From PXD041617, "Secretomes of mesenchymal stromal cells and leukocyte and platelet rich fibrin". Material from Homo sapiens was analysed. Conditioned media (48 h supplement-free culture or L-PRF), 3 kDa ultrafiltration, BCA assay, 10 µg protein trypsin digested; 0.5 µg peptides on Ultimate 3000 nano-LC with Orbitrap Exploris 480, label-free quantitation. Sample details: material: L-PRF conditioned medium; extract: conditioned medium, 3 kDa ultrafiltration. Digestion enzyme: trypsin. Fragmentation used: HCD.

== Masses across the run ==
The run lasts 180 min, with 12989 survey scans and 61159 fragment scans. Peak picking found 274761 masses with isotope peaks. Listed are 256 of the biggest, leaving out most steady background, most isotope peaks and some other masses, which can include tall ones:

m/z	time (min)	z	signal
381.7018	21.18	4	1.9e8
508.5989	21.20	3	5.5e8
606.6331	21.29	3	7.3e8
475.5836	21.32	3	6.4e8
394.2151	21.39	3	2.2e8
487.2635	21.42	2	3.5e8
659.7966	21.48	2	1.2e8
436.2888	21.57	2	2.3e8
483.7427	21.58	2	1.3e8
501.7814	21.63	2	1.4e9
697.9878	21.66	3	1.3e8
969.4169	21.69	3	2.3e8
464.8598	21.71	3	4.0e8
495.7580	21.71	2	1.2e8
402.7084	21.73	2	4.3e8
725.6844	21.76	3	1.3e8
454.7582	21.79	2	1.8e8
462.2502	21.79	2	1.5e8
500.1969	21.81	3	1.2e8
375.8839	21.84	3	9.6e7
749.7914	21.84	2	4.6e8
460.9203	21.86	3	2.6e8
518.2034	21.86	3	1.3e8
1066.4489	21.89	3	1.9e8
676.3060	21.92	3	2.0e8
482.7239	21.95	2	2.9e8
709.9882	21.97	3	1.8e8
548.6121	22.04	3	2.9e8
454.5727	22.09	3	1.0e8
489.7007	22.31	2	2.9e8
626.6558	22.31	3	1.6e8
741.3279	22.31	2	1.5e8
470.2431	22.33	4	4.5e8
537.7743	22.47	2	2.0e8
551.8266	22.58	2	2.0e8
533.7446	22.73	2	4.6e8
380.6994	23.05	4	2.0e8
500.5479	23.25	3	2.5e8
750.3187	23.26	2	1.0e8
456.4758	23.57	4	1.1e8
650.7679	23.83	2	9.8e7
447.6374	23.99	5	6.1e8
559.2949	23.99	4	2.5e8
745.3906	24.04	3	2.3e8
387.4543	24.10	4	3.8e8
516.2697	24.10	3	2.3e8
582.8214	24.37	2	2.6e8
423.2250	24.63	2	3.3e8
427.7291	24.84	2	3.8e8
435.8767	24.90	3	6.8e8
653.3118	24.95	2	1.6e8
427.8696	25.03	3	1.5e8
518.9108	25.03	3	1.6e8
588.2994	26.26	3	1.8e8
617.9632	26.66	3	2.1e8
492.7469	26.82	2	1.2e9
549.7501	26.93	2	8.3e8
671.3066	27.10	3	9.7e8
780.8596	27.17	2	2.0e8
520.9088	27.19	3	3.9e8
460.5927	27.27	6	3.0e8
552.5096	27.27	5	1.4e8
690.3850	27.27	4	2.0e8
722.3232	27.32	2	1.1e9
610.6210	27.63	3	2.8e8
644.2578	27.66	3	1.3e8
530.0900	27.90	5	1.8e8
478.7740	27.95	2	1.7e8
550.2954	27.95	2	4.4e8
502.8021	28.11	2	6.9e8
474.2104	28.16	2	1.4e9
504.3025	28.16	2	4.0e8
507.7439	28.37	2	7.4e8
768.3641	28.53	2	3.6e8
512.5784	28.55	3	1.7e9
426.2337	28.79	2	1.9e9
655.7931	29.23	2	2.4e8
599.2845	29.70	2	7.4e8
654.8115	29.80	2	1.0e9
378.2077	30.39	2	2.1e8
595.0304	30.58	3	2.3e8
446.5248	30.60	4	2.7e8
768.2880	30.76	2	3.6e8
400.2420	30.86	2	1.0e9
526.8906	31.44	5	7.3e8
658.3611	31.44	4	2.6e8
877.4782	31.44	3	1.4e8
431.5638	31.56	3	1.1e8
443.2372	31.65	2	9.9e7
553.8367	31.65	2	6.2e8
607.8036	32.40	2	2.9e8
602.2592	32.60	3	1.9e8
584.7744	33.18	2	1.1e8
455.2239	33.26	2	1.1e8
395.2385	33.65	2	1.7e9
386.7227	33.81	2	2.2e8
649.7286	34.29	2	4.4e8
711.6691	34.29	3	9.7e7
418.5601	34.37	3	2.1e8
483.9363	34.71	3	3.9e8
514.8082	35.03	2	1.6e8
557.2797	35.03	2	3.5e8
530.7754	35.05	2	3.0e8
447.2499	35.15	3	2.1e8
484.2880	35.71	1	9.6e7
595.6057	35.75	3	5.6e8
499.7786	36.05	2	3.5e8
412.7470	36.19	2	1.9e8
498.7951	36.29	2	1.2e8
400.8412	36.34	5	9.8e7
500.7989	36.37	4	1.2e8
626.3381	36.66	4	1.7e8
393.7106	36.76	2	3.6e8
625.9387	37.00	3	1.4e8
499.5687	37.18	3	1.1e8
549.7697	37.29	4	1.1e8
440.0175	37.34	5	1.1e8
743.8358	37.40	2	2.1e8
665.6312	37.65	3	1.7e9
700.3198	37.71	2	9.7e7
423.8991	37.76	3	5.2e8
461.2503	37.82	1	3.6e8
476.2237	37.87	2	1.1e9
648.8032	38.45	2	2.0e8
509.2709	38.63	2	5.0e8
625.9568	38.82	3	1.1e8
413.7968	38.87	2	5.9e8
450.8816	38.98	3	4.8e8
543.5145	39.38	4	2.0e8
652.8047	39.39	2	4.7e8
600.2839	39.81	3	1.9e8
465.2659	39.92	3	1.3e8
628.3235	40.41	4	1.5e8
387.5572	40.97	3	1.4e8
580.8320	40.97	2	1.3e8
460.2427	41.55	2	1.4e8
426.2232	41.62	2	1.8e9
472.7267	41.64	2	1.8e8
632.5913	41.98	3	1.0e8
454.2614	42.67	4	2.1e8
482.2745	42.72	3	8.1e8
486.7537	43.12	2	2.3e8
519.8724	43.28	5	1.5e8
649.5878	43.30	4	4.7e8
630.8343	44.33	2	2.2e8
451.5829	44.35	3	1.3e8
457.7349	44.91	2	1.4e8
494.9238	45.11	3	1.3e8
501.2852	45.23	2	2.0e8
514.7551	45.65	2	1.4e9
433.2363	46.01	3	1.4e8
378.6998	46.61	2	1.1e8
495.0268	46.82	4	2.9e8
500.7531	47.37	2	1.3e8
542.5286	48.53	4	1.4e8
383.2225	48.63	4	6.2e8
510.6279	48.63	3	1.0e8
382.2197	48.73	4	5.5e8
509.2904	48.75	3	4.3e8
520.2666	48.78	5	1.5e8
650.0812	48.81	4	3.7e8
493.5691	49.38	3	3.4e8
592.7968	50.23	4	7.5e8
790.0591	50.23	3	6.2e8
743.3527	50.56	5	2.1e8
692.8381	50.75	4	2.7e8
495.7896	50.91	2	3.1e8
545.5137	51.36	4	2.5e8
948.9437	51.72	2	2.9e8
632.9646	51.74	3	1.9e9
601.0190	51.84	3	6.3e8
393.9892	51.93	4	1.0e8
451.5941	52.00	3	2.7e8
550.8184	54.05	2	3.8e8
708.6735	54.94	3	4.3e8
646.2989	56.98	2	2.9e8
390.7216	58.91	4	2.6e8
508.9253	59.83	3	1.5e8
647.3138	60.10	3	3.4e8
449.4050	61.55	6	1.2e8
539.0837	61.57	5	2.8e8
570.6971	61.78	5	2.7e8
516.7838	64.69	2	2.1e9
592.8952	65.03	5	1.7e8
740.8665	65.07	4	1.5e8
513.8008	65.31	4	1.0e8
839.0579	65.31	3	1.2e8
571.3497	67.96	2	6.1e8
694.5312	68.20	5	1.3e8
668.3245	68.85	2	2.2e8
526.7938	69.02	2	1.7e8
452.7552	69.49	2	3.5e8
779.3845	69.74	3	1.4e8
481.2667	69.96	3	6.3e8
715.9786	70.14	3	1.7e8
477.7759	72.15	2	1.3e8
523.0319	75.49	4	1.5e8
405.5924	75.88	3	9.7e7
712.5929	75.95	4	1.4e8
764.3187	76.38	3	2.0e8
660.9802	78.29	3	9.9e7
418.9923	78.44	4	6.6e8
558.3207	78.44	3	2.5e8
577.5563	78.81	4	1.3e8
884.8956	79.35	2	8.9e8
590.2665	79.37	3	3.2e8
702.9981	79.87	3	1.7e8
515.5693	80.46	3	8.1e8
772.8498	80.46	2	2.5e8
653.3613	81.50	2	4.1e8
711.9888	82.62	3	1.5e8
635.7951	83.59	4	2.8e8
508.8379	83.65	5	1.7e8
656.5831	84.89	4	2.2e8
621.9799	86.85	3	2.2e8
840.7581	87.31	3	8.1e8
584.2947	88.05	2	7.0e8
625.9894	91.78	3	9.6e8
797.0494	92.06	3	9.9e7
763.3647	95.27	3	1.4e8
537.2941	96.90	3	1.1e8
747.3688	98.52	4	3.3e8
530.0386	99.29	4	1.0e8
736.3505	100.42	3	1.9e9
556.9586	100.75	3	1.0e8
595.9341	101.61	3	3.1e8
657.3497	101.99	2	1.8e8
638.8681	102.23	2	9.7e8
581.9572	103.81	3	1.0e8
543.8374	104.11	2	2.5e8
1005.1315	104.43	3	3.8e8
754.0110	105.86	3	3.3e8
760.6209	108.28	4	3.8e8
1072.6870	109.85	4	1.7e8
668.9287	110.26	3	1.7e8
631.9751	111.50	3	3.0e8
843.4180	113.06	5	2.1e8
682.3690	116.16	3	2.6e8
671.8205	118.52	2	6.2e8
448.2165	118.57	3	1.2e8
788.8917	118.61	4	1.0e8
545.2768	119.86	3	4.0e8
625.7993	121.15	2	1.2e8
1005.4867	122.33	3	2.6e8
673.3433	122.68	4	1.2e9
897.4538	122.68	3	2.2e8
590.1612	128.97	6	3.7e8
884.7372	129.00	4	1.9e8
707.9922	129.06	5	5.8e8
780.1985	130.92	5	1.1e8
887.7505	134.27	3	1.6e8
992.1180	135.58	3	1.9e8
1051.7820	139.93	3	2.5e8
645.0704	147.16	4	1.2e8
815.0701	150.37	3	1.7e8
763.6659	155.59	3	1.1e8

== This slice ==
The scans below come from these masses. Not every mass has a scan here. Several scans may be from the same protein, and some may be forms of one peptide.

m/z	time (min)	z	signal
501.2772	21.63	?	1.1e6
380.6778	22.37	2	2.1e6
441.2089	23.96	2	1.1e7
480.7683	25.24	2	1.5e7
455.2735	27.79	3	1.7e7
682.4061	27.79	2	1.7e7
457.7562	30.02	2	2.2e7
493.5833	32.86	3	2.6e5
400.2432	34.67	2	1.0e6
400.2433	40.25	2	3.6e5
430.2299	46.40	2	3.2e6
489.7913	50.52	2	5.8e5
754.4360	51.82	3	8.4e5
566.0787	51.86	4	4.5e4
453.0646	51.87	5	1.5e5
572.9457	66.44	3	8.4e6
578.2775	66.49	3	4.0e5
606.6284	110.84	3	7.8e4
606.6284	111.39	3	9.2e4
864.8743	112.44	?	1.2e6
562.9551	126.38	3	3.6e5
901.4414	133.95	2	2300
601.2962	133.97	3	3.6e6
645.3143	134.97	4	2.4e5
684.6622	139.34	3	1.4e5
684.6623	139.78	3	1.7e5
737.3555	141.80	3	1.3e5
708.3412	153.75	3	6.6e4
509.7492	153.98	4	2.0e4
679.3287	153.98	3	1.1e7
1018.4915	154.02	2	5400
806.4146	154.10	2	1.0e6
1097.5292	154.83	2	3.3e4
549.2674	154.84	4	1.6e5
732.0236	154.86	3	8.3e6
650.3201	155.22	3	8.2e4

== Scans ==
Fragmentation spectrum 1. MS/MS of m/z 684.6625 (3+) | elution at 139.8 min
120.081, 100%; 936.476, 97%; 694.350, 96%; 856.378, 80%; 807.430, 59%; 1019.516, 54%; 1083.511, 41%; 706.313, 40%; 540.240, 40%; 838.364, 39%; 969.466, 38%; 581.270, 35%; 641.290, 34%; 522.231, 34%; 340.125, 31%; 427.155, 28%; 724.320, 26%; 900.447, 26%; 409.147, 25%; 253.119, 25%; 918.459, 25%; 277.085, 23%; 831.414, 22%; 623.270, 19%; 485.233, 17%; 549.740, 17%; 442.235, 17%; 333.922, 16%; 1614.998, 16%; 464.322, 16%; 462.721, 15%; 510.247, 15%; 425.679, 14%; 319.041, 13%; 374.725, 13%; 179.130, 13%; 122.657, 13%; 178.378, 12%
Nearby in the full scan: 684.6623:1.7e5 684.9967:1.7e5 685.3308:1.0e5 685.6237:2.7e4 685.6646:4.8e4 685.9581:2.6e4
Candidate peptides:
* DSHSLTTNIM(ox)EILRGDFS (prob. 99%)
Peak labels:
120.081 → imm F
253.119 → y2
277.085 → int(M(ox)E)
340.125 → b3
409.147 → b4-H2O
427.155 → b4
485.233 → b9^2
522.231 → b5-H2O
540.240 → b5
549.740 → b10-H2O^2
581.270 → y5
623.270 → b11^2
641.290 → b6
694.350 → y6
724.320 → b7-H2O
807.430 → y7
838.364 → b8-H2O
856.378 → b8
900.447 → b16^2
918.459 → y8-H2O
936.476 → y8
969.466 → b9
1019.516 → y9-CH4SO
1083.511 → y9

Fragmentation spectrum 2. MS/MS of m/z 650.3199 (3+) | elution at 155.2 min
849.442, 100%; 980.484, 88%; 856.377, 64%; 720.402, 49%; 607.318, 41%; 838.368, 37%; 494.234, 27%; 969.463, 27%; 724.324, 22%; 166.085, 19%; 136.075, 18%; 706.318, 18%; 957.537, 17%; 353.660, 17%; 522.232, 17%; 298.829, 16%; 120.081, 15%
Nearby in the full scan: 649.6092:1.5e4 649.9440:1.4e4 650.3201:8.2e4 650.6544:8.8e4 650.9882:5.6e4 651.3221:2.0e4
Against scan 1, the neutral mass is about 103.03 Da lighter. Shared peaks include that scan's b8 and b9. Shifted by that mass: that scan's y9 to 980.484 (y8 here).
Candidate peptides:
* DSHSLTTNIMEILRGDF (prob. 90%)
Peak labels:
120.081 → imm F
166.085 → y1
494.234 → y4
522.232 → b5-H2O
607.318 → y5
720.402 → y6
724.324 → b7-H2O
838.368 → b8-H2O
849.442 → y7
856.377 → b8
969.463 → b9
980.484 → y8

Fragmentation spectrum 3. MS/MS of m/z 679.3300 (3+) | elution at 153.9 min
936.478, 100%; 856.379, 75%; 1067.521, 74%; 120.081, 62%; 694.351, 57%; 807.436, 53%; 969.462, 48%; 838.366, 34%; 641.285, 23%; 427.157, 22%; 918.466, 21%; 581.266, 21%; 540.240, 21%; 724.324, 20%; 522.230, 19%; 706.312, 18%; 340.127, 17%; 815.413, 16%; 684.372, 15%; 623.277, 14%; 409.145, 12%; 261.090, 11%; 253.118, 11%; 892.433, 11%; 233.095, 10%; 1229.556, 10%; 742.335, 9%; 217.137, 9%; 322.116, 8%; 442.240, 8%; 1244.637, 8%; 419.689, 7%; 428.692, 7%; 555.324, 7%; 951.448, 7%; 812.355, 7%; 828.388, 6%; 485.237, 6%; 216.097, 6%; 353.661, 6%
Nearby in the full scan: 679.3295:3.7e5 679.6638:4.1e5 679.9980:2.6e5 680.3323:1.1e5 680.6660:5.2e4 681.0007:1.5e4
Against scan 1, the neutral mass is about 16.00 Da lighter. The peaks in common include scan 1's b8, b9, b9^2, y2, y5, y6, y7 and y8. Moved by the same mass, divided by the ion's charge: that scan's b16^2 to 892.433, y9 to 1067.521.
Candidate peptides:
* DSHSLTTNIMEILRGDFS (prob. 99%)
Peak labels:
120.081 → imm F
216.097 → int(TN)
233.095 → int(ME-CO)
253.118 → y2
261.090 → int(ME)
322.116 → b3-H2O
340.127 → b3
409.145 → b4-H2O
419.689 → b8-H2O^2
427.157 → b4
428.692 → b8^2
442.240 → int(LRGD)
485.237 → b9^2
522.230 → b5-H2O
540.240 → b5
581.266 → y5
623.277 → b6-H2O
641.285 → b6
694.351 → y6
724.324 → b7-H2O
742.335 → b7
807.436 → y7
828.388 → a8
838.366 → b8-H2O
856.379 → b8
892.433 → b16^2
918.466 → y8-H2O
936.478 → y8
951.448 → b9-H2O
969.462 → b9
1067.521 → y9
1229.556 → b11

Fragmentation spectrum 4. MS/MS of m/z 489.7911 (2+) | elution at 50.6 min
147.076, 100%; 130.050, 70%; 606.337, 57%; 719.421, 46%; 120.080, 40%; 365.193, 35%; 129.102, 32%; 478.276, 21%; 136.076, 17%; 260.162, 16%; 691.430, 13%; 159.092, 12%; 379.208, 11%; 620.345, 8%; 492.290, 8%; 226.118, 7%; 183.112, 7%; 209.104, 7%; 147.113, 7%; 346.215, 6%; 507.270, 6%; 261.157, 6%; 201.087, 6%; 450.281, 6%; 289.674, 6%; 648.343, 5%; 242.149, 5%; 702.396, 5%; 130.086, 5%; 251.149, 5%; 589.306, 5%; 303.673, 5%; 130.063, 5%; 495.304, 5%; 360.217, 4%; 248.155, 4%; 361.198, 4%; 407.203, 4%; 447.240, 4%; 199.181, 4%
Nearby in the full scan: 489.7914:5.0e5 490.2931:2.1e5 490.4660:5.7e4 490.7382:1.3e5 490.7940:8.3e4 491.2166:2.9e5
Candidate peptides:
* VQHIQLLQ (prob. 98%)
Peak labels:
130.050 → y1-NH3
147.076 → y1
242.149 → y2-H2O
251.149 → int(HI)
260.162 → y2
303.673 → b5^2
360.217 → b6^2
365.193 → b3
379.208 → int(QHI)
450.281 → a4
478.276 → b4
492.290 → int(HIQL)
507.270 → int(QHIQ)
589.306 → b5-NH3
606.337 → b5
691.430 → a6
702.396 → b6-NH3
719.421 → b6

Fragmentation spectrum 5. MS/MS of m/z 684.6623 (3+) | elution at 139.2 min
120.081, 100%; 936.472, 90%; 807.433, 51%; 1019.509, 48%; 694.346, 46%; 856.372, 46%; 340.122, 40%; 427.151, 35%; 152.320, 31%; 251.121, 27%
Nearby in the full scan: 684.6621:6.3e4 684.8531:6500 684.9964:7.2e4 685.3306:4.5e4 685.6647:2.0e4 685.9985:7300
Same precursor as scan 1. The peaks in common include that scan's b3, b4, b8, y6, y7 and y8.
Candidate peptides:
* DSHSLTTNIM(ox)EILRGDFS (prob. 90%)
Peak labels:
120.081 → imm F
340.122 → b3
427.151 → b4
694.346 → y6
807.433 → y7
856.372 → b8
936.472 → y8
1019.509 → y9-CH4SO

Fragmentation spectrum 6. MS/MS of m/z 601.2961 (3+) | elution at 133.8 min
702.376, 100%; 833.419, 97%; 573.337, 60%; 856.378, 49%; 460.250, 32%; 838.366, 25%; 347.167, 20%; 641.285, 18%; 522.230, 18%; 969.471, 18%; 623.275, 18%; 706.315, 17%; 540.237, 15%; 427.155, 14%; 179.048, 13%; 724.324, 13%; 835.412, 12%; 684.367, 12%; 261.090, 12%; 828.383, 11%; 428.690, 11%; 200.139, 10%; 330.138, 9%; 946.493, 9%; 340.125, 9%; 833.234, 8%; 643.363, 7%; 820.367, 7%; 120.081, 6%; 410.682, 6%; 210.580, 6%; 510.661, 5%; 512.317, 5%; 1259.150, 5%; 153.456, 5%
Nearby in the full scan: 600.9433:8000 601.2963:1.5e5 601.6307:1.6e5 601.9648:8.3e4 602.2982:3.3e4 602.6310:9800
Relative to scan 2, this peptide measures about 147.07 Da lighter. Recurring here: scan 2's b8 and b9. Moved by the same mass: scan 2's y4 to 347.167 (y3 here), y5 to 460.250 (y4 here), y6 to 573.337 (y5 here), y7 to 702.376 (y6 here), y8 to 833.419 (y7 here).
Candidate peptides:
* DSHSLTTNIMEILRGD (prob. 99%)
Peak labels:
261.090 → int(ME)
330.138 → y3-NH3
340.125 → b3
347.167 → y3
427.155 → b4
428.690 → b8^2
460.250 → y4
512.317 → int(EILR)
522.230 → b5-H2O
540.237 → b5
573.337 → y5
623.275 → b6-H2O
641.285 → b6
684.367 → y6-H2O
702.376 → y6
724.324 → b7-H2O
828.383 → a8
833.419 → y7
835.412 → y15-NH3^2
838.366 → b8-H2O
856.378 → b8
946.493 → y8
969.471 → b9

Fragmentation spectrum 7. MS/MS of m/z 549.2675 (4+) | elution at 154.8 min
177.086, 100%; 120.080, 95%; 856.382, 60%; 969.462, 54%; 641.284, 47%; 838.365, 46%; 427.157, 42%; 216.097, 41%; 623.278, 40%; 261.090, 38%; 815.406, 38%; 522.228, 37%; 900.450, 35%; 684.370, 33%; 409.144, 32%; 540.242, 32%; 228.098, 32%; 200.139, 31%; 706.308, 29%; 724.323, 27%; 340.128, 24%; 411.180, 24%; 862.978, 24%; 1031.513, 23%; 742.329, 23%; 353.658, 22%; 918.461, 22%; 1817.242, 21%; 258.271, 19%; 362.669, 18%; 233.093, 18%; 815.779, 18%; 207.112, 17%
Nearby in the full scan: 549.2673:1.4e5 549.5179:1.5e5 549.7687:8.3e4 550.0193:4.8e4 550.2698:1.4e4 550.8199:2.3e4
Against scan 3, this peptide measures about 158.07 Da heavier. Recurring here: scan 3's b3, b4, b5, b6, b7, b8 and b9. Moved by the same mass: that scan's y2 to 411.180 (y4 here).
Candidate peptides:
* DSHSLTTNIMEILRGDFSSA (prob. 90%)
Peak labels:
120.080 → imm F
177.086 → y2
216.097 → int(TN)
233.093 → int(ME-CO)
261.090 → int(ME)
340.128 → b3
362.669 → b7-H2O^2
409.144 → b4-H2O
411.180 → y4
427.157 → b4
522.228 → b5-H2O
540.242 → b5
623.278 → b6-H2O
641.284 → b6
724.323 → b7-H2O
742.329 → b7
838.365 → b8-H2O
856.382 → b8
969.462 → b9
1031.513 → y19-NH3^2

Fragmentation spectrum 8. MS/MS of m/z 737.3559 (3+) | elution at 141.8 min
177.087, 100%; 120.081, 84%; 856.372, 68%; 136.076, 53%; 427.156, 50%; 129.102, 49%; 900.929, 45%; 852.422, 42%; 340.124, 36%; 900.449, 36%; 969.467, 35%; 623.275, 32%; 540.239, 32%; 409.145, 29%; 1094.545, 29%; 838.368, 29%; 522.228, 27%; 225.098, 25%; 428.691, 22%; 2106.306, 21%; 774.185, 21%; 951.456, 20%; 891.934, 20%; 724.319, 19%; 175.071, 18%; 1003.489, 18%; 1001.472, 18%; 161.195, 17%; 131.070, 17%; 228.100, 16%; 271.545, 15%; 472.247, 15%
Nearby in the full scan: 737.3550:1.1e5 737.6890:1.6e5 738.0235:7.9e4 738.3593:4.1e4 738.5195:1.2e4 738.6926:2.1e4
Against scan 7, this peptide measures about 16.00 Da heavier. Shared peaks include that scan's b3, b4, b5, b8, b9 and y2.
Candidate peptides:
* DSHSLTTNIM(ox)EILRGDFSSA (prob. 90%)
Peak labels:
120.081 → imm F
175.071 → a2
177.087 → y2
225.098 → int(SH)
340.124 → b3
409.145 → b4-H2O
427.156 → b4
428.691 → b8^2
522.228 → b5-H2O
540.239 → b5
623.275 → b11^2
724.319 → b7-H2O
838.368 → b8-H2O
852.422 → y8
856.372 → b8
951.456 → b9-H2O
969.467 → b9
1094.545 → y10

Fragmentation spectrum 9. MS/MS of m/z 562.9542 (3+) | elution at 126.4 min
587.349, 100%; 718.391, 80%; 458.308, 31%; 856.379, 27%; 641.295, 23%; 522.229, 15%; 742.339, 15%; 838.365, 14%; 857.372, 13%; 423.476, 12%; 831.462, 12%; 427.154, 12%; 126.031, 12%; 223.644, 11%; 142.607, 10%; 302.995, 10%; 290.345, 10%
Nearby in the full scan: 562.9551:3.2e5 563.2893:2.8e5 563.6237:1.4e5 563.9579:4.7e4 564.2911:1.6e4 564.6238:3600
Candidate peptides: not identified

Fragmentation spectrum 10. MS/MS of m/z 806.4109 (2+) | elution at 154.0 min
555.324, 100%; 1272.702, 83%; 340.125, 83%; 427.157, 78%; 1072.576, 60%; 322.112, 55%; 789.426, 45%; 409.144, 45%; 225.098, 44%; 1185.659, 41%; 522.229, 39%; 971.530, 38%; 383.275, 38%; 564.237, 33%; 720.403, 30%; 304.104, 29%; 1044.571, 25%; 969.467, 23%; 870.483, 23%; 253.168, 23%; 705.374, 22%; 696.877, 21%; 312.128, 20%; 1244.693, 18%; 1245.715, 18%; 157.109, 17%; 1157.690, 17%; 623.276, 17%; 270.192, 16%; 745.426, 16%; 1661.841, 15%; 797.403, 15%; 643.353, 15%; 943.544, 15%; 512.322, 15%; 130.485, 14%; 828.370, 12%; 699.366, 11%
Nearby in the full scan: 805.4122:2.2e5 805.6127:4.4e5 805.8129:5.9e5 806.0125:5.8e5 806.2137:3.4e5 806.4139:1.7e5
Candidate peptides: unassigned

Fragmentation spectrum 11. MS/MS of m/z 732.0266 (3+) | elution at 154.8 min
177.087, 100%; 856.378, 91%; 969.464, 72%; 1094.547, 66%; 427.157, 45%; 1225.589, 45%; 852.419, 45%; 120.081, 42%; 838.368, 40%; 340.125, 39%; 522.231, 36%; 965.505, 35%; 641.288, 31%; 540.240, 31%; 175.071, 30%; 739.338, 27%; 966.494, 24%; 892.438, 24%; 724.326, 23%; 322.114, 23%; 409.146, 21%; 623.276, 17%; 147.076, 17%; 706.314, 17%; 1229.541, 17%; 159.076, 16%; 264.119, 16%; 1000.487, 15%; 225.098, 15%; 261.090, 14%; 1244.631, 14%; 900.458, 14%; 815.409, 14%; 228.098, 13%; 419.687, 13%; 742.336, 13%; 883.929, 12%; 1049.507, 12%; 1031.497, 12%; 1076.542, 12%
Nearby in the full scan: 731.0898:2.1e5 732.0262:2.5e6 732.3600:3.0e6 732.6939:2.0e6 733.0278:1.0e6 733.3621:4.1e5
Same neutral mass as scan 7, in a different charge state and at about the same time. The peaks in common include scan 7's b3, b4, b5, b6, b7, b8, b9 and y2.
Candidate peptides:
* DSHSLTTNIMEILRGDFSSA (prob. 90%)
Peak labels:
120.081 → imm F
159.076 → y2-H2O
175.071 → a2
177.087 → y2
225.098 → int(SH)
261.090 → int(ME)
264.119 → y3
322.114 → b3-H2O
340.125 → b3
409.146 → b4-H2O
419.687 → b8-H2O^2
427.157 → b4
522.231 → b5-H2O
540.240 → b5
623.276 → b6-H2O
641.288 → b6
724.326 → b7-H2O
739.338 → y7
742.336 → b7
838.368 → b8-H2O
852.419 → y8
856.378 → b8
883.929 → b16-NH3^2
892.438 → b16^2
965.505 → y9
969.464 → b9
1000.487 → b18-H2O^2
1031.497 → y19-NH3^2
1076.542 → y10-H2O
1094.547 → y10
1225.589 → y11
1229.541 → b11

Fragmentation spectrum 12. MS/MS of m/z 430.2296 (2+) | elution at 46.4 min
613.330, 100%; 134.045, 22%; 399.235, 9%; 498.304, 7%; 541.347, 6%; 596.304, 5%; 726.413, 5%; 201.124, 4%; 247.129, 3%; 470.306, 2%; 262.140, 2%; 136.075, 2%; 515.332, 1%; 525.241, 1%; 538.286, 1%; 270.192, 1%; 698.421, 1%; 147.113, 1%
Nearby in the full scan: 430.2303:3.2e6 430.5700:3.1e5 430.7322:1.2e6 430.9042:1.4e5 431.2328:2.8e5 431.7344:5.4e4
Candidate peptides:
* RLEVDID (prob. 99%)
Peak labels:
134.045 → y1
247.129 → y2
270.192 → b2
399.235 → b3
470.306 → a4
498.304 → b4
596.304 → b5-NH3
613.330 → b5
698.421 → a6
726.413 → b6

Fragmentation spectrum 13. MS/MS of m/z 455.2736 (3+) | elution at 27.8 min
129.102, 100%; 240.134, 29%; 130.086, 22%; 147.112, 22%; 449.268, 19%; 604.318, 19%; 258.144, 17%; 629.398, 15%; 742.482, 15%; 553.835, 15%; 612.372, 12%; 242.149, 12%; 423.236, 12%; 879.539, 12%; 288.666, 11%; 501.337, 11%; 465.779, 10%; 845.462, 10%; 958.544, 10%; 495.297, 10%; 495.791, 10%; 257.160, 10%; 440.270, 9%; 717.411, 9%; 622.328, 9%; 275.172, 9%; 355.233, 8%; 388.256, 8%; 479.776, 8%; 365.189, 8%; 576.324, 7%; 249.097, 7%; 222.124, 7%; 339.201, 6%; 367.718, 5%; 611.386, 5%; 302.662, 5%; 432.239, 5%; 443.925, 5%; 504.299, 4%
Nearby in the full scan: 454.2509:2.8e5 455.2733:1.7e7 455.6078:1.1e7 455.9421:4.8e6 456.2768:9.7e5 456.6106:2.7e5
Candidate peptides:
* EKVQHIQLLQK (prob. 99%)
Peak labels:
129.102 → y1-H2O
130.086 → y1-NH3
147.112 → y1
240.134 → b2-H2O
242.149 → int(IQ)
257.160 → y2-H2O
258.144 → b2
275.172 → y2
302.662 → b5-H2O^2
339.201 → b3-H2O
355.233 → int(IQL)
365.189 → int(VQH)
388.256 → y3
423.236 → b7-H2O^2
432.239 → b7^2
440.270 → y7^2
449.268 → parent-H2O^3
479.776 → b8-H2O^2
495.791 → y8-NH3^2
501.337 → y4
504.299 → y8^2
553.835 → y9^2
604.318 → b5-H2O
612.372 → y5-NH3
622.328 → b5
629.398 → y5
717.411 → b6-H2O
742.482 → y6
845.462 → b7-H2O
879.539 → y7
958.544 → b8-H2O

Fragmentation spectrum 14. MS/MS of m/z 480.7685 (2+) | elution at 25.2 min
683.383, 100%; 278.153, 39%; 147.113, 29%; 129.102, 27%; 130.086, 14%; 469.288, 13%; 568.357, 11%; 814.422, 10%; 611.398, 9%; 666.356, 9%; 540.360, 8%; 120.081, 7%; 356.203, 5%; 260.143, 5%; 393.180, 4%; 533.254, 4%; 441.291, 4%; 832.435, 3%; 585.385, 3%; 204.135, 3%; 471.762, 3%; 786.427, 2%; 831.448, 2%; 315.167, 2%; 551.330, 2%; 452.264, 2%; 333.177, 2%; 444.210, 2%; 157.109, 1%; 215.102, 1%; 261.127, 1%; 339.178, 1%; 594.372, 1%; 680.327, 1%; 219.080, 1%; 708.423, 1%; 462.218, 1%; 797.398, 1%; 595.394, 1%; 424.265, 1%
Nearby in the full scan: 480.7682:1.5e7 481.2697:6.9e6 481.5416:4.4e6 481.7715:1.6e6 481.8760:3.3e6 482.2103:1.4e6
Candidate peptides:
* RAQLVDMK (prob. 99%)
Peak labels:
129.102 → y1-H2O
130.086 → y1-NH3
147.113 → y1
215.102 → int(VD)
260.143 → y2-H2O
261.127 → y2-NH3
278.153 → y2
339.178 → b3-NH3
356.203 → b3
393.180 → y3
441.291 → a4
452.264 → b4-NH3
469.288 → b4
471.762 → parent-H2O^2
540.360 → a5
551.330 → b5-NH3
568.357 → b5
666.356 → b6-NH3
683.383 → b6
786.427 → a7
797.398 → b7-NH3
814.422 → b7

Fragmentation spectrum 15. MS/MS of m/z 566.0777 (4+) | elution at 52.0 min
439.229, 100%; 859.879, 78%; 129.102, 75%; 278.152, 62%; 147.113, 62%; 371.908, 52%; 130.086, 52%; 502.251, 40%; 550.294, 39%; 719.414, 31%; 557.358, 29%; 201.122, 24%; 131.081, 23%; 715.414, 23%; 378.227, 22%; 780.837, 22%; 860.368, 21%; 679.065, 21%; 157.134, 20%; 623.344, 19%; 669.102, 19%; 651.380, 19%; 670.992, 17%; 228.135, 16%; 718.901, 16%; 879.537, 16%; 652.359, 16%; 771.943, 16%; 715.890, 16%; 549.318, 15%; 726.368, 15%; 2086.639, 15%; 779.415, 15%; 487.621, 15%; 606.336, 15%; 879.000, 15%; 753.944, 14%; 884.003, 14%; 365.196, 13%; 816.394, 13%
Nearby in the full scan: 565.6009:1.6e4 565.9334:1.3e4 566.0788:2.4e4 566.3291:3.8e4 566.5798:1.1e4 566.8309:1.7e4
Relative to scan 4, this peptide measures about 1282.71 Da heavier. Recurring here: scan 4's b3, b5 and b6.
Candidate peptides:
* VQHIQLLQKNVRAQLVDMK (prob. 90%)
Peak labels:
129.102 → y1-H2O
130.086 → y1-NH3
147.113 → y1
228.135 → b2
278.152 → y2
365.196 → b3
606.336 → b5
651.380 → b11^2
715.414 → y12^2
719.414 → b6
771.943 → y13^2
884.003 → y15-NH3^2

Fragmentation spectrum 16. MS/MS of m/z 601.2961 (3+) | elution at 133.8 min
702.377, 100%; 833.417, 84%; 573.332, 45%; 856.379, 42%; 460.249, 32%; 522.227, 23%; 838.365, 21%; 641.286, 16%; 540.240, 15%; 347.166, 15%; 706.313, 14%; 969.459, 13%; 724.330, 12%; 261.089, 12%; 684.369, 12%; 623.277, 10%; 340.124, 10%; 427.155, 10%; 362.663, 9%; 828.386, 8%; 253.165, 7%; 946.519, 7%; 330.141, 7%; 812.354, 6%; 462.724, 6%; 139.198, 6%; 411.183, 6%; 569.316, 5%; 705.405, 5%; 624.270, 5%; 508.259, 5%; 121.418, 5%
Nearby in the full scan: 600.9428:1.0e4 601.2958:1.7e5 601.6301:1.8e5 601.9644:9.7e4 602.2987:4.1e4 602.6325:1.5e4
Same precursor as scan 6 and at about the same time. Recurring here: scan 6's b6, b8, b9, y3, y4, y5, y6 and y7.
Candidate peptides:
* DSHSLTTNIMEILRGD (prob. 99%)
Peak labels:
261.089 → int(ME)
330.141 → y3-NH3
340.124 → b3
347.166 → y3
362.663 → b7-H2O^2
427.155 → b4
460.249 → y4
522.227 → b5-H2O
540.240 → b5
573.332 → y5
623.277 → b6-H2O
641.286 → b6
684.369 → y6-H2O
702.377 → y6
724.330 → b7-H2O
828.386 → a8
833.417 → y7
838.365 → b8-H2O
856.379 → b8
969.459 → b9

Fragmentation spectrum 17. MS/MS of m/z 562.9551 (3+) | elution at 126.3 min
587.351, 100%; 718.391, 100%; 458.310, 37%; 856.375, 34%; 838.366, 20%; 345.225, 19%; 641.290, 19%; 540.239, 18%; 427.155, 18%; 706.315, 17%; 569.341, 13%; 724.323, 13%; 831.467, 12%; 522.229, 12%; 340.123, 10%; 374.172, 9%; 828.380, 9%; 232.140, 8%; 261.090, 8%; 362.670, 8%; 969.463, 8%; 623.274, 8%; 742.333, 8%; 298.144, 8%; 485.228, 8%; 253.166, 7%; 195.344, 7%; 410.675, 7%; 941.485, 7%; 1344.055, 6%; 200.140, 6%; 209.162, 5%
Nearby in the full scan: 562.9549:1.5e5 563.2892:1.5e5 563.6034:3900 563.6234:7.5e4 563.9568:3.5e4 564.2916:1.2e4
Candidate peptides: unassigned

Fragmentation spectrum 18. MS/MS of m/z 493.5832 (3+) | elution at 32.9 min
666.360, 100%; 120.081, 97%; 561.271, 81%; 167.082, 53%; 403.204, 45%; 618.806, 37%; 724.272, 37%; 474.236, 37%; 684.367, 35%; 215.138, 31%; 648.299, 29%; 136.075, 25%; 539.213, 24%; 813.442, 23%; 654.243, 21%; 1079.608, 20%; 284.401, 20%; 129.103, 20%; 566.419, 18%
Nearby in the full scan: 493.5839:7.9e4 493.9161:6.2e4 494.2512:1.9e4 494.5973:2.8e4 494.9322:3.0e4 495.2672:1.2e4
Candidate peptides:
* EILRGDFSSANNR (prob. 99%)
Peak labels:
120.081 → imm F
215.138 → a2
403.204 → y3
474.236 → y4
561.271 → y5
618.806 → y11^2
648.299 → y6
666.360 → b6-H2O
684.367 → b6

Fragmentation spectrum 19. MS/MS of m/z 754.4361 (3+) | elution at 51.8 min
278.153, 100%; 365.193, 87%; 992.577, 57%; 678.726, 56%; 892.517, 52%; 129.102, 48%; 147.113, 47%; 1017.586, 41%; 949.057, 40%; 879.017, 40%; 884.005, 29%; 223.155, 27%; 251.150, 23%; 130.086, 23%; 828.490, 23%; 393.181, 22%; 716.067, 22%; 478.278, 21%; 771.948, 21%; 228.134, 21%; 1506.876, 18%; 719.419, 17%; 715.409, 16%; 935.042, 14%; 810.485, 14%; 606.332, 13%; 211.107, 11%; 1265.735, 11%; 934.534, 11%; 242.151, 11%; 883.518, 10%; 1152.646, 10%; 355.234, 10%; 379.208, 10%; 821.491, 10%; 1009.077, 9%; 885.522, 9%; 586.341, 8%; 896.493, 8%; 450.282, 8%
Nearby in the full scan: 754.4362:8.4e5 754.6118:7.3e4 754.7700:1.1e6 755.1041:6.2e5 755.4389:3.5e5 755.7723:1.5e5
Same neutral mass as scan 15, at another charge and at about the same time. Shared peaks include scan 15's b2, b3, b5, b6, y1, y2, y12^2 and y13^2.
Candidate peptides:
* VQHIQLLQKNVRAQLVDMK (prob. 99%)
Peak labels:
129.102 → y1-H2O
130.086 → y1-NH3
147.113 → y1
211.107 → b2-NH3
223.155 → int(HI-CO)
228.134 → b2
242.151 → int(IQ)
251.150 → int(HI)
278.153 → y2
355.234 → int(IQL)
365.193 → b3
379.208 → int(QHI)
393.181 → y3
450.282 → a4
478.278 → b4
606.332 → b5
678.726 → y17^3
715.409 → y12^2
719.419 → b6
771.948 → y13^2
828.490 → y14^2
883.518 → y15-H2O^2
884.005 → y15-NH3^2
885.522 → b15^2
892.517 → y15^2
949.057 → y16^2
992.577 → b17^2
1009.077 → y17-NH3^2
1017.586 → y17^2

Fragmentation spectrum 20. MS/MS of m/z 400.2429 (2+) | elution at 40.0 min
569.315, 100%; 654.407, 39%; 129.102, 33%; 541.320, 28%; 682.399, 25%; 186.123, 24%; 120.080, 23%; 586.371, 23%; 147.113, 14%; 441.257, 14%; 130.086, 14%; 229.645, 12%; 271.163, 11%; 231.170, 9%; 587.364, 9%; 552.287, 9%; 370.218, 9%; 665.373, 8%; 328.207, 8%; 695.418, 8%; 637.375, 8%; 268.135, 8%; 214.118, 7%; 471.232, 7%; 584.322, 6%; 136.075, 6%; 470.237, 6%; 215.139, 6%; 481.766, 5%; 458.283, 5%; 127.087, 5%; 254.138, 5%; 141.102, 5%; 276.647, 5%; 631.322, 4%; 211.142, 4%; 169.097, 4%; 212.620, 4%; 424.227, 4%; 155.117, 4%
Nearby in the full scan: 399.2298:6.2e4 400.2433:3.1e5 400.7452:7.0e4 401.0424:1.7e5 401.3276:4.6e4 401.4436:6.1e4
Candidate peptides:
* NVRAQLV (prob. 95%)
Peak labels:
186.123 → a2
212.620 → b4-NH3^2
214.118 → b2
231.170 → y2
276.647 → b5-NH3^2
370.218 → b3
424.227 → b4-NH3
441.257 → b4
541.320 → a5
552.287 → b5-NH3
569.315 → b5
586.371 → y5
654.407 → a6
665.373 → b6-NH3
682.399 → b6

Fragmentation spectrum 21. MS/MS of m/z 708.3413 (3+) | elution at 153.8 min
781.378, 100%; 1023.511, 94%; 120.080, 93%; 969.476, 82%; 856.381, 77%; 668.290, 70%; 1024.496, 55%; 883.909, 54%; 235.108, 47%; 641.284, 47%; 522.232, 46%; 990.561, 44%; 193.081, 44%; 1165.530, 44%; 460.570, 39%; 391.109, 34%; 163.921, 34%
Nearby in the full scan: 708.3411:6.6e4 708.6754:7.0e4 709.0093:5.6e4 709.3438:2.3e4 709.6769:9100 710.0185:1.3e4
Against scan 7, this peptide measures about 71.04 Da lighter. Recurring here: scan 7's b6, b8 and b9.
Candidate peptides:
* DSHSLTTNIMEILRGDFSS (prob. 90%)
Peak labels:
120.080 → imm F
193.081 → y2
235.108 → int(FS)
522.232 → b5-H2O
641.284 → b6
668.290 → y6
781.378 → y7
856.381 → b8
883.909 → b16-NH3^2
969.476 → b9
1023.511 → y9

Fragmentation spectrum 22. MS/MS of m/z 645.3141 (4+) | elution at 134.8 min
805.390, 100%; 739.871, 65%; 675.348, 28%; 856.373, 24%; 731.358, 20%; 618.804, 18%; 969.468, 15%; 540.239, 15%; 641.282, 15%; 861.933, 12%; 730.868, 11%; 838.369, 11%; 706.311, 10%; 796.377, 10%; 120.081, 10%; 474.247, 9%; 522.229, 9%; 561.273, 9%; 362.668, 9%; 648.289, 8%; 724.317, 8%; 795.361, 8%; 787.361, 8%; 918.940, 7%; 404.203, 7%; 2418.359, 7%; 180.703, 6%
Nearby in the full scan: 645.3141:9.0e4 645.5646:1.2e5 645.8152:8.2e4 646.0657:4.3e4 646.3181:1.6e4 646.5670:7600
Compared with scan 11, this peptide measures about 384.17 Da heavier. Recurring here: scan 11's b5, b6, b8 and b9.
Candidate peptides:
* DSHSLTTNIMEILRGDFSSANNR (prob. 99%)
Peak labels:
120.081 → imm F
362.668 → b7-H2O^2
474.247 → y4
522.229 → b5-H2O
540.239 → b5
561.273 → y5
618.804 → y11^2
641.282 → b6
675.348 → y12^2
724.317 → b7-H2O
730.868 → y13-H2O^2
731.358 → y13-NH3^2
739.871 → y13^2
795.361 → y7
796.377 → y14-H2O^2
805.390 → y14^2
838.369 → b8-H2O
856.373 → b8
861.933 → y15^2
918.940 → y16^2
969.468 → b9

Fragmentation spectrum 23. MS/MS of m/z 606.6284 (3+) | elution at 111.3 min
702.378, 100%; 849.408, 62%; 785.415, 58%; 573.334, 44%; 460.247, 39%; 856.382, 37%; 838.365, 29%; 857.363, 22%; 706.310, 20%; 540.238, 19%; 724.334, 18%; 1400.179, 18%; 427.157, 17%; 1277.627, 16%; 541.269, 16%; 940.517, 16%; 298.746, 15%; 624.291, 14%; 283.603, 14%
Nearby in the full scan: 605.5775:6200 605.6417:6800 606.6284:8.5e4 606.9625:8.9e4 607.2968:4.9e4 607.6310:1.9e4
Relative to scan 6, the neutral mass is about 16.00 Da heavier. Recurring here: that scan's b4, b5, b8, y4, y5 and y6. Shifted by that mass: that scan's y7 to 849.408.
Candidate peptides:
* DSHSLTTNIM(ox)EILRGD (prob. 90%)
Peak labels:
427.157 → b4
460.247 → y4
540.238 → b5
573.334 → y5
702.378 → y6
724.334 → b7-H2O
785.415 → y7-CH4SO
838.365 → b8-H2O
849.408 → y7
856.382 → b8

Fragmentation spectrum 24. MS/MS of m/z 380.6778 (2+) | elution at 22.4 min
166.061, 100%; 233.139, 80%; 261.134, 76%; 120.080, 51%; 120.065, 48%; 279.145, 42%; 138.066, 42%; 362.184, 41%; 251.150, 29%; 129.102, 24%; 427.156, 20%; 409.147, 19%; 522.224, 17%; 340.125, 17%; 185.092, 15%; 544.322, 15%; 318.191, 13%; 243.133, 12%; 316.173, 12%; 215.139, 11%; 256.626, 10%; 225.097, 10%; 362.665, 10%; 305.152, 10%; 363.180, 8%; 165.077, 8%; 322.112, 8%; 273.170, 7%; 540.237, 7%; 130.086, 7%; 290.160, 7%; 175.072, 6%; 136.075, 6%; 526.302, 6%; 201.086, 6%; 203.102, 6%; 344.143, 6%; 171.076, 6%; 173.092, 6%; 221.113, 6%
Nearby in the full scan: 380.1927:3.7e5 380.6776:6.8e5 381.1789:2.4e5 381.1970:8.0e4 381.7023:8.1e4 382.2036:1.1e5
Against scan 6, this peptide measures about 1041.53 Da lighter. Shared peaks include that scan's b3, b4 and b5.
Candidate peptides:
* DSHSLTT (prob. 95%)
Peak labels:
120.065 → y1
175.072 → a2
203.102 → y2-H2O
221.113 → y2
322.112 → b3-H2O
340.125 → b3
409.147 → b4-H2O
427.156 → b4
522.224 → b5-H2O
540.237 → b5

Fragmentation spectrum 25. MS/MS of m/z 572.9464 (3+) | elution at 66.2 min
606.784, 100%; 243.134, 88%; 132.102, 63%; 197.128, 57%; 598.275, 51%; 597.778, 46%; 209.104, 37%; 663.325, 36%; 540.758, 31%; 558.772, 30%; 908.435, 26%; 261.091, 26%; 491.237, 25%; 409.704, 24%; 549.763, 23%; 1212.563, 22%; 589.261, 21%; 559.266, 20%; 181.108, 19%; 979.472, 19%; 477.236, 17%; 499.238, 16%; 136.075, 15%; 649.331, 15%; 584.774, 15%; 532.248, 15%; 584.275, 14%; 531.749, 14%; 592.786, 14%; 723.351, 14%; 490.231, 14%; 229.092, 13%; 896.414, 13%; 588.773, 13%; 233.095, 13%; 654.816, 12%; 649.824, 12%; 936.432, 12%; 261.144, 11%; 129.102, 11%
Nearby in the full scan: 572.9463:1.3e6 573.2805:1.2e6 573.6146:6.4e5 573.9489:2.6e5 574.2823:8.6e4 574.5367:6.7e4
Candidate peptides:
* NNKDSHSLTTNIMEI (prob. 99%)
Peak labels:
132.102 → y1
229.092 → b2
233.095 → int(ME-CO)
243.134 → y2-H2O
261.091 → int(ME)
261.144 → y2
490.231 → b9-H2O^2
499.238 → b9^2
540.758 → b10-H2O^2
549.763 → b10^2
597.778 → b11-H2O^2
598.275 → b11-NH3^2
606.784 → b11^2
654.816 → b12-NH3^2
663.325 → b12^2
896.414 → b8
1212.563 → b11

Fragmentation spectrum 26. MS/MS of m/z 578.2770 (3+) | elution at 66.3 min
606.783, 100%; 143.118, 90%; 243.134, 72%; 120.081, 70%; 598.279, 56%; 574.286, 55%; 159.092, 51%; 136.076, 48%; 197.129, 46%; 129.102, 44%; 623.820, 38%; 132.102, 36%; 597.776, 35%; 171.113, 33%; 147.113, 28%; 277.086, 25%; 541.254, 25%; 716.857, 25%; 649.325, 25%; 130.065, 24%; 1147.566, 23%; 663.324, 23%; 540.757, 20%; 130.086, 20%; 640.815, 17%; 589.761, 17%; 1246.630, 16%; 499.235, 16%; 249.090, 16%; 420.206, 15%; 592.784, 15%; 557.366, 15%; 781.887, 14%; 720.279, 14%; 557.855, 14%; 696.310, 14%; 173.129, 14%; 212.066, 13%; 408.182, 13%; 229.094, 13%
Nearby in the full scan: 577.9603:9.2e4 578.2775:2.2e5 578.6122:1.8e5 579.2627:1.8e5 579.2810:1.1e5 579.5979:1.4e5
Against scan 25, the neutral mass is about 15.99 Da heavier. Shared peaks include scan 25's b2, b9^2, b11^2, b12^2 and y1.
Candidate peptides:
* NNKDSHSLTTNIM(ox)EI (prob. 85%)
Peak labels:
132.102 → y1
212.066 → b2-NH3
229.094 → b2
243.134 → y2-H2O
408.182 → y3
499.235 → b9^2
540.757 → b10-H2O^2
541.254 → b10-NH3^2
597.776 → b11-H2O^2
598.279 → b11-NH3^2
606.783 → b11^2
663.324 → b12^2
696.310 → b6

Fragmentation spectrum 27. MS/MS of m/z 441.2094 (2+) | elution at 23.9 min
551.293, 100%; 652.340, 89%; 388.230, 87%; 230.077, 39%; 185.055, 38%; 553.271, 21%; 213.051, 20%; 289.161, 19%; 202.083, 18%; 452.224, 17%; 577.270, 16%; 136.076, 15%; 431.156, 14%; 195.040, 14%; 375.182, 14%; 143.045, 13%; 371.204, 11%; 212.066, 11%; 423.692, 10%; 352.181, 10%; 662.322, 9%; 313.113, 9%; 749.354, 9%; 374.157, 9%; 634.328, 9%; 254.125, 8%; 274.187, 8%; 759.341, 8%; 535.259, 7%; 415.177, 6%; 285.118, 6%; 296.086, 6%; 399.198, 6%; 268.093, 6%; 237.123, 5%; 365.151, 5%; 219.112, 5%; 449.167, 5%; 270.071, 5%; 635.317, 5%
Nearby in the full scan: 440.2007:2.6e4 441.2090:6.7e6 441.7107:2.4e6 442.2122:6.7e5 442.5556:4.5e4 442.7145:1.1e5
Candidate peptides:
* DNTYNRV (prob. 98%)
Peak labels:
136.076 → imm Y
202.083 → a2
212.066 → b2-H2O
213.051 → b2-NH3
230.077 → b2
274.187 → y2
313.113 → b3-H2O
371.204 → y3-NH3
374.157 → b6-NH3^2
375.182 → y6-NH3^2
388.230 → y3
535.259 → int(TYNR)
551.293 → y4
634.328 → y5-H2O
635.317 → y5-NH3
652.340 → y5
749.354 → y6-NH3

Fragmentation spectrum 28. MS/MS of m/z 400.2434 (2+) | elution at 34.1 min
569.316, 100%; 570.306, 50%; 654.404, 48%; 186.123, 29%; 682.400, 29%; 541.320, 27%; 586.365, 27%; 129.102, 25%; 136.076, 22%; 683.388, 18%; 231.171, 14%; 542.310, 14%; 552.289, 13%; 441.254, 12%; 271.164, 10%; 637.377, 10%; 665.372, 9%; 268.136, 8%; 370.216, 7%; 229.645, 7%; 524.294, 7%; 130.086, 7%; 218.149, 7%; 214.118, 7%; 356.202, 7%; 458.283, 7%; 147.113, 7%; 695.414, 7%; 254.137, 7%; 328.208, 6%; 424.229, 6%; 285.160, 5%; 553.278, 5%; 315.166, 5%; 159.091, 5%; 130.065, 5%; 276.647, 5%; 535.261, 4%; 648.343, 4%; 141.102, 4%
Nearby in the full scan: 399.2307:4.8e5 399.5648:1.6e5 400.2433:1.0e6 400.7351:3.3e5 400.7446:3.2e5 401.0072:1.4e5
Same precursor as scan 20, but 6 min earlier. Shared peaks include that scan's b2, b3, b4, b5, b6, y2 and y5.
Candidate peptides:
* NVRAQLV (prob. 95%)
Peak labels:
186.123 → a2
214.118 → b2
231.171 → y2
276.647 → b5-NH3^2
285.160 → b5^2
356.202 → int(RAQ)
370.216 → b3
424.229 → b4-NH3
441.254 → b4
541.320 → a5
552.289 → b5-NH3
569.316 → b5
586.365 → y5
654.404 → a6
665.372 → b6-NH3
682.400 → b6

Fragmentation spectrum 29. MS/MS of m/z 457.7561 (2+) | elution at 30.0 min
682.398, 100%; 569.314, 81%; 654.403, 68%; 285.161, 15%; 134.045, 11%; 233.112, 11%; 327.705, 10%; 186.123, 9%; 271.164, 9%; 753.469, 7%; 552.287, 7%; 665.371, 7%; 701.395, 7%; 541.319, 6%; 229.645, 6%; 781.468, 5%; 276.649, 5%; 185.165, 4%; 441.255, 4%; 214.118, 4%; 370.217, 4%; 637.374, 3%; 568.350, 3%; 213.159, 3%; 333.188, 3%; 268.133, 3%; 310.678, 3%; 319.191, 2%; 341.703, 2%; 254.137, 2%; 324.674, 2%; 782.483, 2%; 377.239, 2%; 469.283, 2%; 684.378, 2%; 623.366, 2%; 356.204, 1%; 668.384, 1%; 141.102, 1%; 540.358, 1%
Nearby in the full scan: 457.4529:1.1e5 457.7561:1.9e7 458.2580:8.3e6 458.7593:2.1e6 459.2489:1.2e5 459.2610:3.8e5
Compared with scan 28, this peptide measures about 115.03 Da heavier. The peaks in common include that scan's b2, b3, b4, b5, b5^2 and b6. Moved by the same mass: that scan's y5 to 701.395 (y6 here).
Candidate peptides:
* NVRAQLVD (prob. 99%)
Peak labels:
134.045 → y1
185.165 → int(LV-CO)
186.123 → a2
213.159 → int(LV)
214.118 → b2
233.112 → y2
276.649 → b5-NH3^2
285.161 → b5^2
333.188 → b6-NH3^2
341.703 → b6^2
356.204 → int(RAQ)
370.217 → b3
441.255 → b4
541.319 → a5
552.287 → b5-NH3
569.314 → b5
654.403 → a6
665.371 → b6-NH3
682.398 → b6
701.395 → y6
753.469 → a7
781.468 → b7

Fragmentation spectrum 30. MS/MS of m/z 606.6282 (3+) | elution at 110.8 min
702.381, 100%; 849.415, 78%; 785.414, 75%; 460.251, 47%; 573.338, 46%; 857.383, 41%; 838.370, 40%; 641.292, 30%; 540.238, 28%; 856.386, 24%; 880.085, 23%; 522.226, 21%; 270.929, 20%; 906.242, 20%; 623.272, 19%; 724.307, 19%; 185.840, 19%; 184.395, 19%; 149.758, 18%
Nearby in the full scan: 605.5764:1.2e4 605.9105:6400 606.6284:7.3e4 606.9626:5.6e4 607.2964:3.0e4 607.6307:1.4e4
The same precursor as scan 23. Shared peaks include scan 23's b5, b8, y4, y5, y6 and y7.
Candidate peptides:
* DSHSLTTNIM(ox)EILRGD (prob. 90%)
Peak labels:
460.251 → y4
522.226 → b5-H2O
540.238 → b5
573.338 → y5
623.272 → b11^2
641.292 → b6
702.381 → y6
785.414 → y7-CH4SO
838.370 → b8-H2O
849.415 → y7
856.386 → b8

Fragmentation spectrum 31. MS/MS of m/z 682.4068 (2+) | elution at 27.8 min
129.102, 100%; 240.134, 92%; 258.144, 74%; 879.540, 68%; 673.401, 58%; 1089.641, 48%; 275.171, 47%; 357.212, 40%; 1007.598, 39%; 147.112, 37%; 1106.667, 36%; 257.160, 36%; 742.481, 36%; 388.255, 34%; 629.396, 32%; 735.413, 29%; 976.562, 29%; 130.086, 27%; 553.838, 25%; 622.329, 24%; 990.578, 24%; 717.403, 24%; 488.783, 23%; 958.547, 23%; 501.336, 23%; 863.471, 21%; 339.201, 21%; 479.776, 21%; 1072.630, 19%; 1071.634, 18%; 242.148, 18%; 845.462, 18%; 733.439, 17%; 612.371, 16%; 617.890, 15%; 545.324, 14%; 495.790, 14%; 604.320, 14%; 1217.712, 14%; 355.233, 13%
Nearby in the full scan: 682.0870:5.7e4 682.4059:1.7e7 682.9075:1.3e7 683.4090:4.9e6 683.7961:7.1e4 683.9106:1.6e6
Same neutral mass as scan 13, in a different charge state and at about the same time. The peaks in common include scan 13's y1, y2, y3, y4, y5, y6, y7 and y9^2.
Candidate peptides:
* EKVQHIQLLQK (prob. 99%)
Peak labels:
129.102 → y1-H2O
130.086 → y1-NH3
147.112 → y1
240.134 → b2-H2O
242.148 → int(IQ)
257.160 → y2-H2O
258.144 → b2
275.171 → y2
339.201 → b3-H2O
355.233 → int(IQL)
357.212 → b3
388.255 → y3
479.776 → b8-H2O^2
488.783 → b8^2
495.790 → y8-NH3^2
501.336 → y4
545.324 → b9^2
553.838 → y9^2
604.320 → b5-H2O
612.371 → y5-NH3
617.890 → y10^2
622.329 → b5
629.396 → y5
673.401 → parent-H2O^2
717.403 → b6-H2O
735.413 → b6
742.481 → y6
845.462 → b7-H2O
863.471 → b7
879.540 → y7
958.547 → b8-H2O
976.562 → b8
990.578 → y8-NH3
1007.598 → y8
1071.634 → b9-H2O
1072.630 → b9-H2O isotope
1089.641 → b9
1106.667 → y9

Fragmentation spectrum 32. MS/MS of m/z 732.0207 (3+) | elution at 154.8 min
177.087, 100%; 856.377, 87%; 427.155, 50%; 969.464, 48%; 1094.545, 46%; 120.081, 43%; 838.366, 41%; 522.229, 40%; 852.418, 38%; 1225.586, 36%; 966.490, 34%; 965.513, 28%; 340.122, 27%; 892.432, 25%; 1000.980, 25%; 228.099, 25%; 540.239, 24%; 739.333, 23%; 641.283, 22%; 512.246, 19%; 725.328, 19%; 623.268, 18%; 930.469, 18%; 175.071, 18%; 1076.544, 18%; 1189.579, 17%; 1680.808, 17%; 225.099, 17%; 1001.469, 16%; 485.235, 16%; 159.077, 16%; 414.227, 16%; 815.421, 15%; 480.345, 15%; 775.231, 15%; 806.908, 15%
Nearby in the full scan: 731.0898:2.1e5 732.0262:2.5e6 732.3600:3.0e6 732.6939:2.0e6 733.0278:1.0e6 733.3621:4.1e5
Same neutral mass as scan 7, in a different charge state and at about the same time. Shared peaks include scan 7's b3, b4, b5, b6, b8, b9 and y2.
Candidate peptides:
* DSHSLTTNIMEILRGDFSSA (prob. 99%)
Peak labels:
120.081 → imm F
159.077 → y2-H2O
175.071 → a2
177.087 → y2
225.099 → int(SH)
340.122 → b3
427.155 → b4
485.235 → b9^2
512.246 → a5
522.229 → b5-H2O
540.239 → b5
641.283 → b6
739.333 → y7
838.366 → b8-H2O
852.418 → y8
856.377 → b8
892.432 → b16^2
965.513 → y9
969.464 → b9
1000.980 → b18-NH3^2
1076.544 → y10-H2O
1094.545 → y10
1225.586 → y11

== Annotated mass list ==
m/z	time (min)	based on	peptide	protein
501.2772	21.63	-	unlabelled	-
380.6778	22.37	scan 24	DSHSLTT	FGA
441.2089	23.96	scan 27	DNTYNRV	FGA
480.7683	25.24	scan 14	RAQLVDMK	FGA
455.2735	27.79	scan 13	EKVQHIQLLQK	FGA
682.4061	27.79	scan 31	EKVQHIQLLQK	FGA
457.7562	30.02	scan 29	NVRAQLVD	FGA
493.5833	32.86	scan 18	EILRGDFSSANNR	FGA
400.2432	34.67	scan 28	NVRAQLV	FGA
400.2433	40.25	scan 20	NVRAQLV	FGA
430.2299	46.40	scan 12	RLEVDID	FGA (or a close relative)
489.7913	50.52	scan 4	VQHIQLLQ	FGA
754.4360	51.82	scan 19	VQHIQLLQKNVRAQLVDMK	FGA
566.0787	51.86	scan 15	VQHIQLLQKNVRAQLVDMK	FGA
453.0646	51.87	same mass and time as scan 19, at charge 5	VQHIQLLQKNVRAQLVDMK	FGA
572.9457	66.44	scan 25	NNKDSHSLTTNIMEI	FGA
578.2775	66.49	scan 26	NNKDSHSLTTNIM(ox)EI	FGA
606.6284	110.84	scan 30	DSHSLTTNIM(ox)EILRGD	FGA
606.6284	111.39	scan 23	DSHSLTTNIM(ox)EILRGD	FGA
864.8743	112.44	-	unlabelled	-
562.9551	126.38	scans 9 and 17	unlabelled	-
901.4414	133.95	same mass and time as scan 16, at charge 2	DSHSLTTNIMEILRGD	FGA
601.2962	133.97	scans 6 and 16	DSHSLTTNIMEILRGD	FGA
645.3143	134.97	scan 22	DSHSLTTNIMEILRGDFSSANNR	FGA
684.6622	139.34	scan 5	DSHSLTTNIM(ox)EILRGDFS	FGA
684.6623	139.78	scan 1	DSHSLTTNIM(ox)EILRGDFS	FGA
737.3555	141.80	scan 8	DSHSLTTNIM(ox)EILRGDFSSA	FGA
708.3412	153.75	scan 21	DSHSLTTNIMEILRGDFSS	FGA
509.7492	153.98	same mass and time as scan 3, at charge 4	DSHSLTTNIMEILRGDFS	FGA
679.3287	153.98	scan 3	DSHSLTTNIMEILRGDFS	FGA
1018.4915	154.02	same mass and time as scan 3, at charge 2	DSHSLTTNIMEILRGDFS	FGA
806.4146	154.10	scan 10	unlabelled	-
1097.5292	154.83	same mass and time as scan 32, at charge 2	DSHSLTTNIMEILRGDFSSA	FGA
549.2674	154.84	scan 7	DSHSLTTNIMEILRGDFSSA	FGA
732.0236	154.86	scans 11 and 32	DSHSLTTNIMEILRGDFSSA	FGA
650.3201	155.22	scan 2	DSHSLTTNIMEILRGDF	FGA

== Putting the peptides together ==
- Scans 1, 2, 3, 4, 5, 6, 7, 8, 11, 12, 13, 14, 15, 16, 18, 19, 20, 21, 22, 23, 24, 25, 26, 27, 28, 29, 30, 31 and 32: 17 peptides of Fibrinogen alpha chain (FGA, P02671). These scans cover residues 98-130 and 147-174 of its 866 residues. 1 of the peptides could also come from a close relative.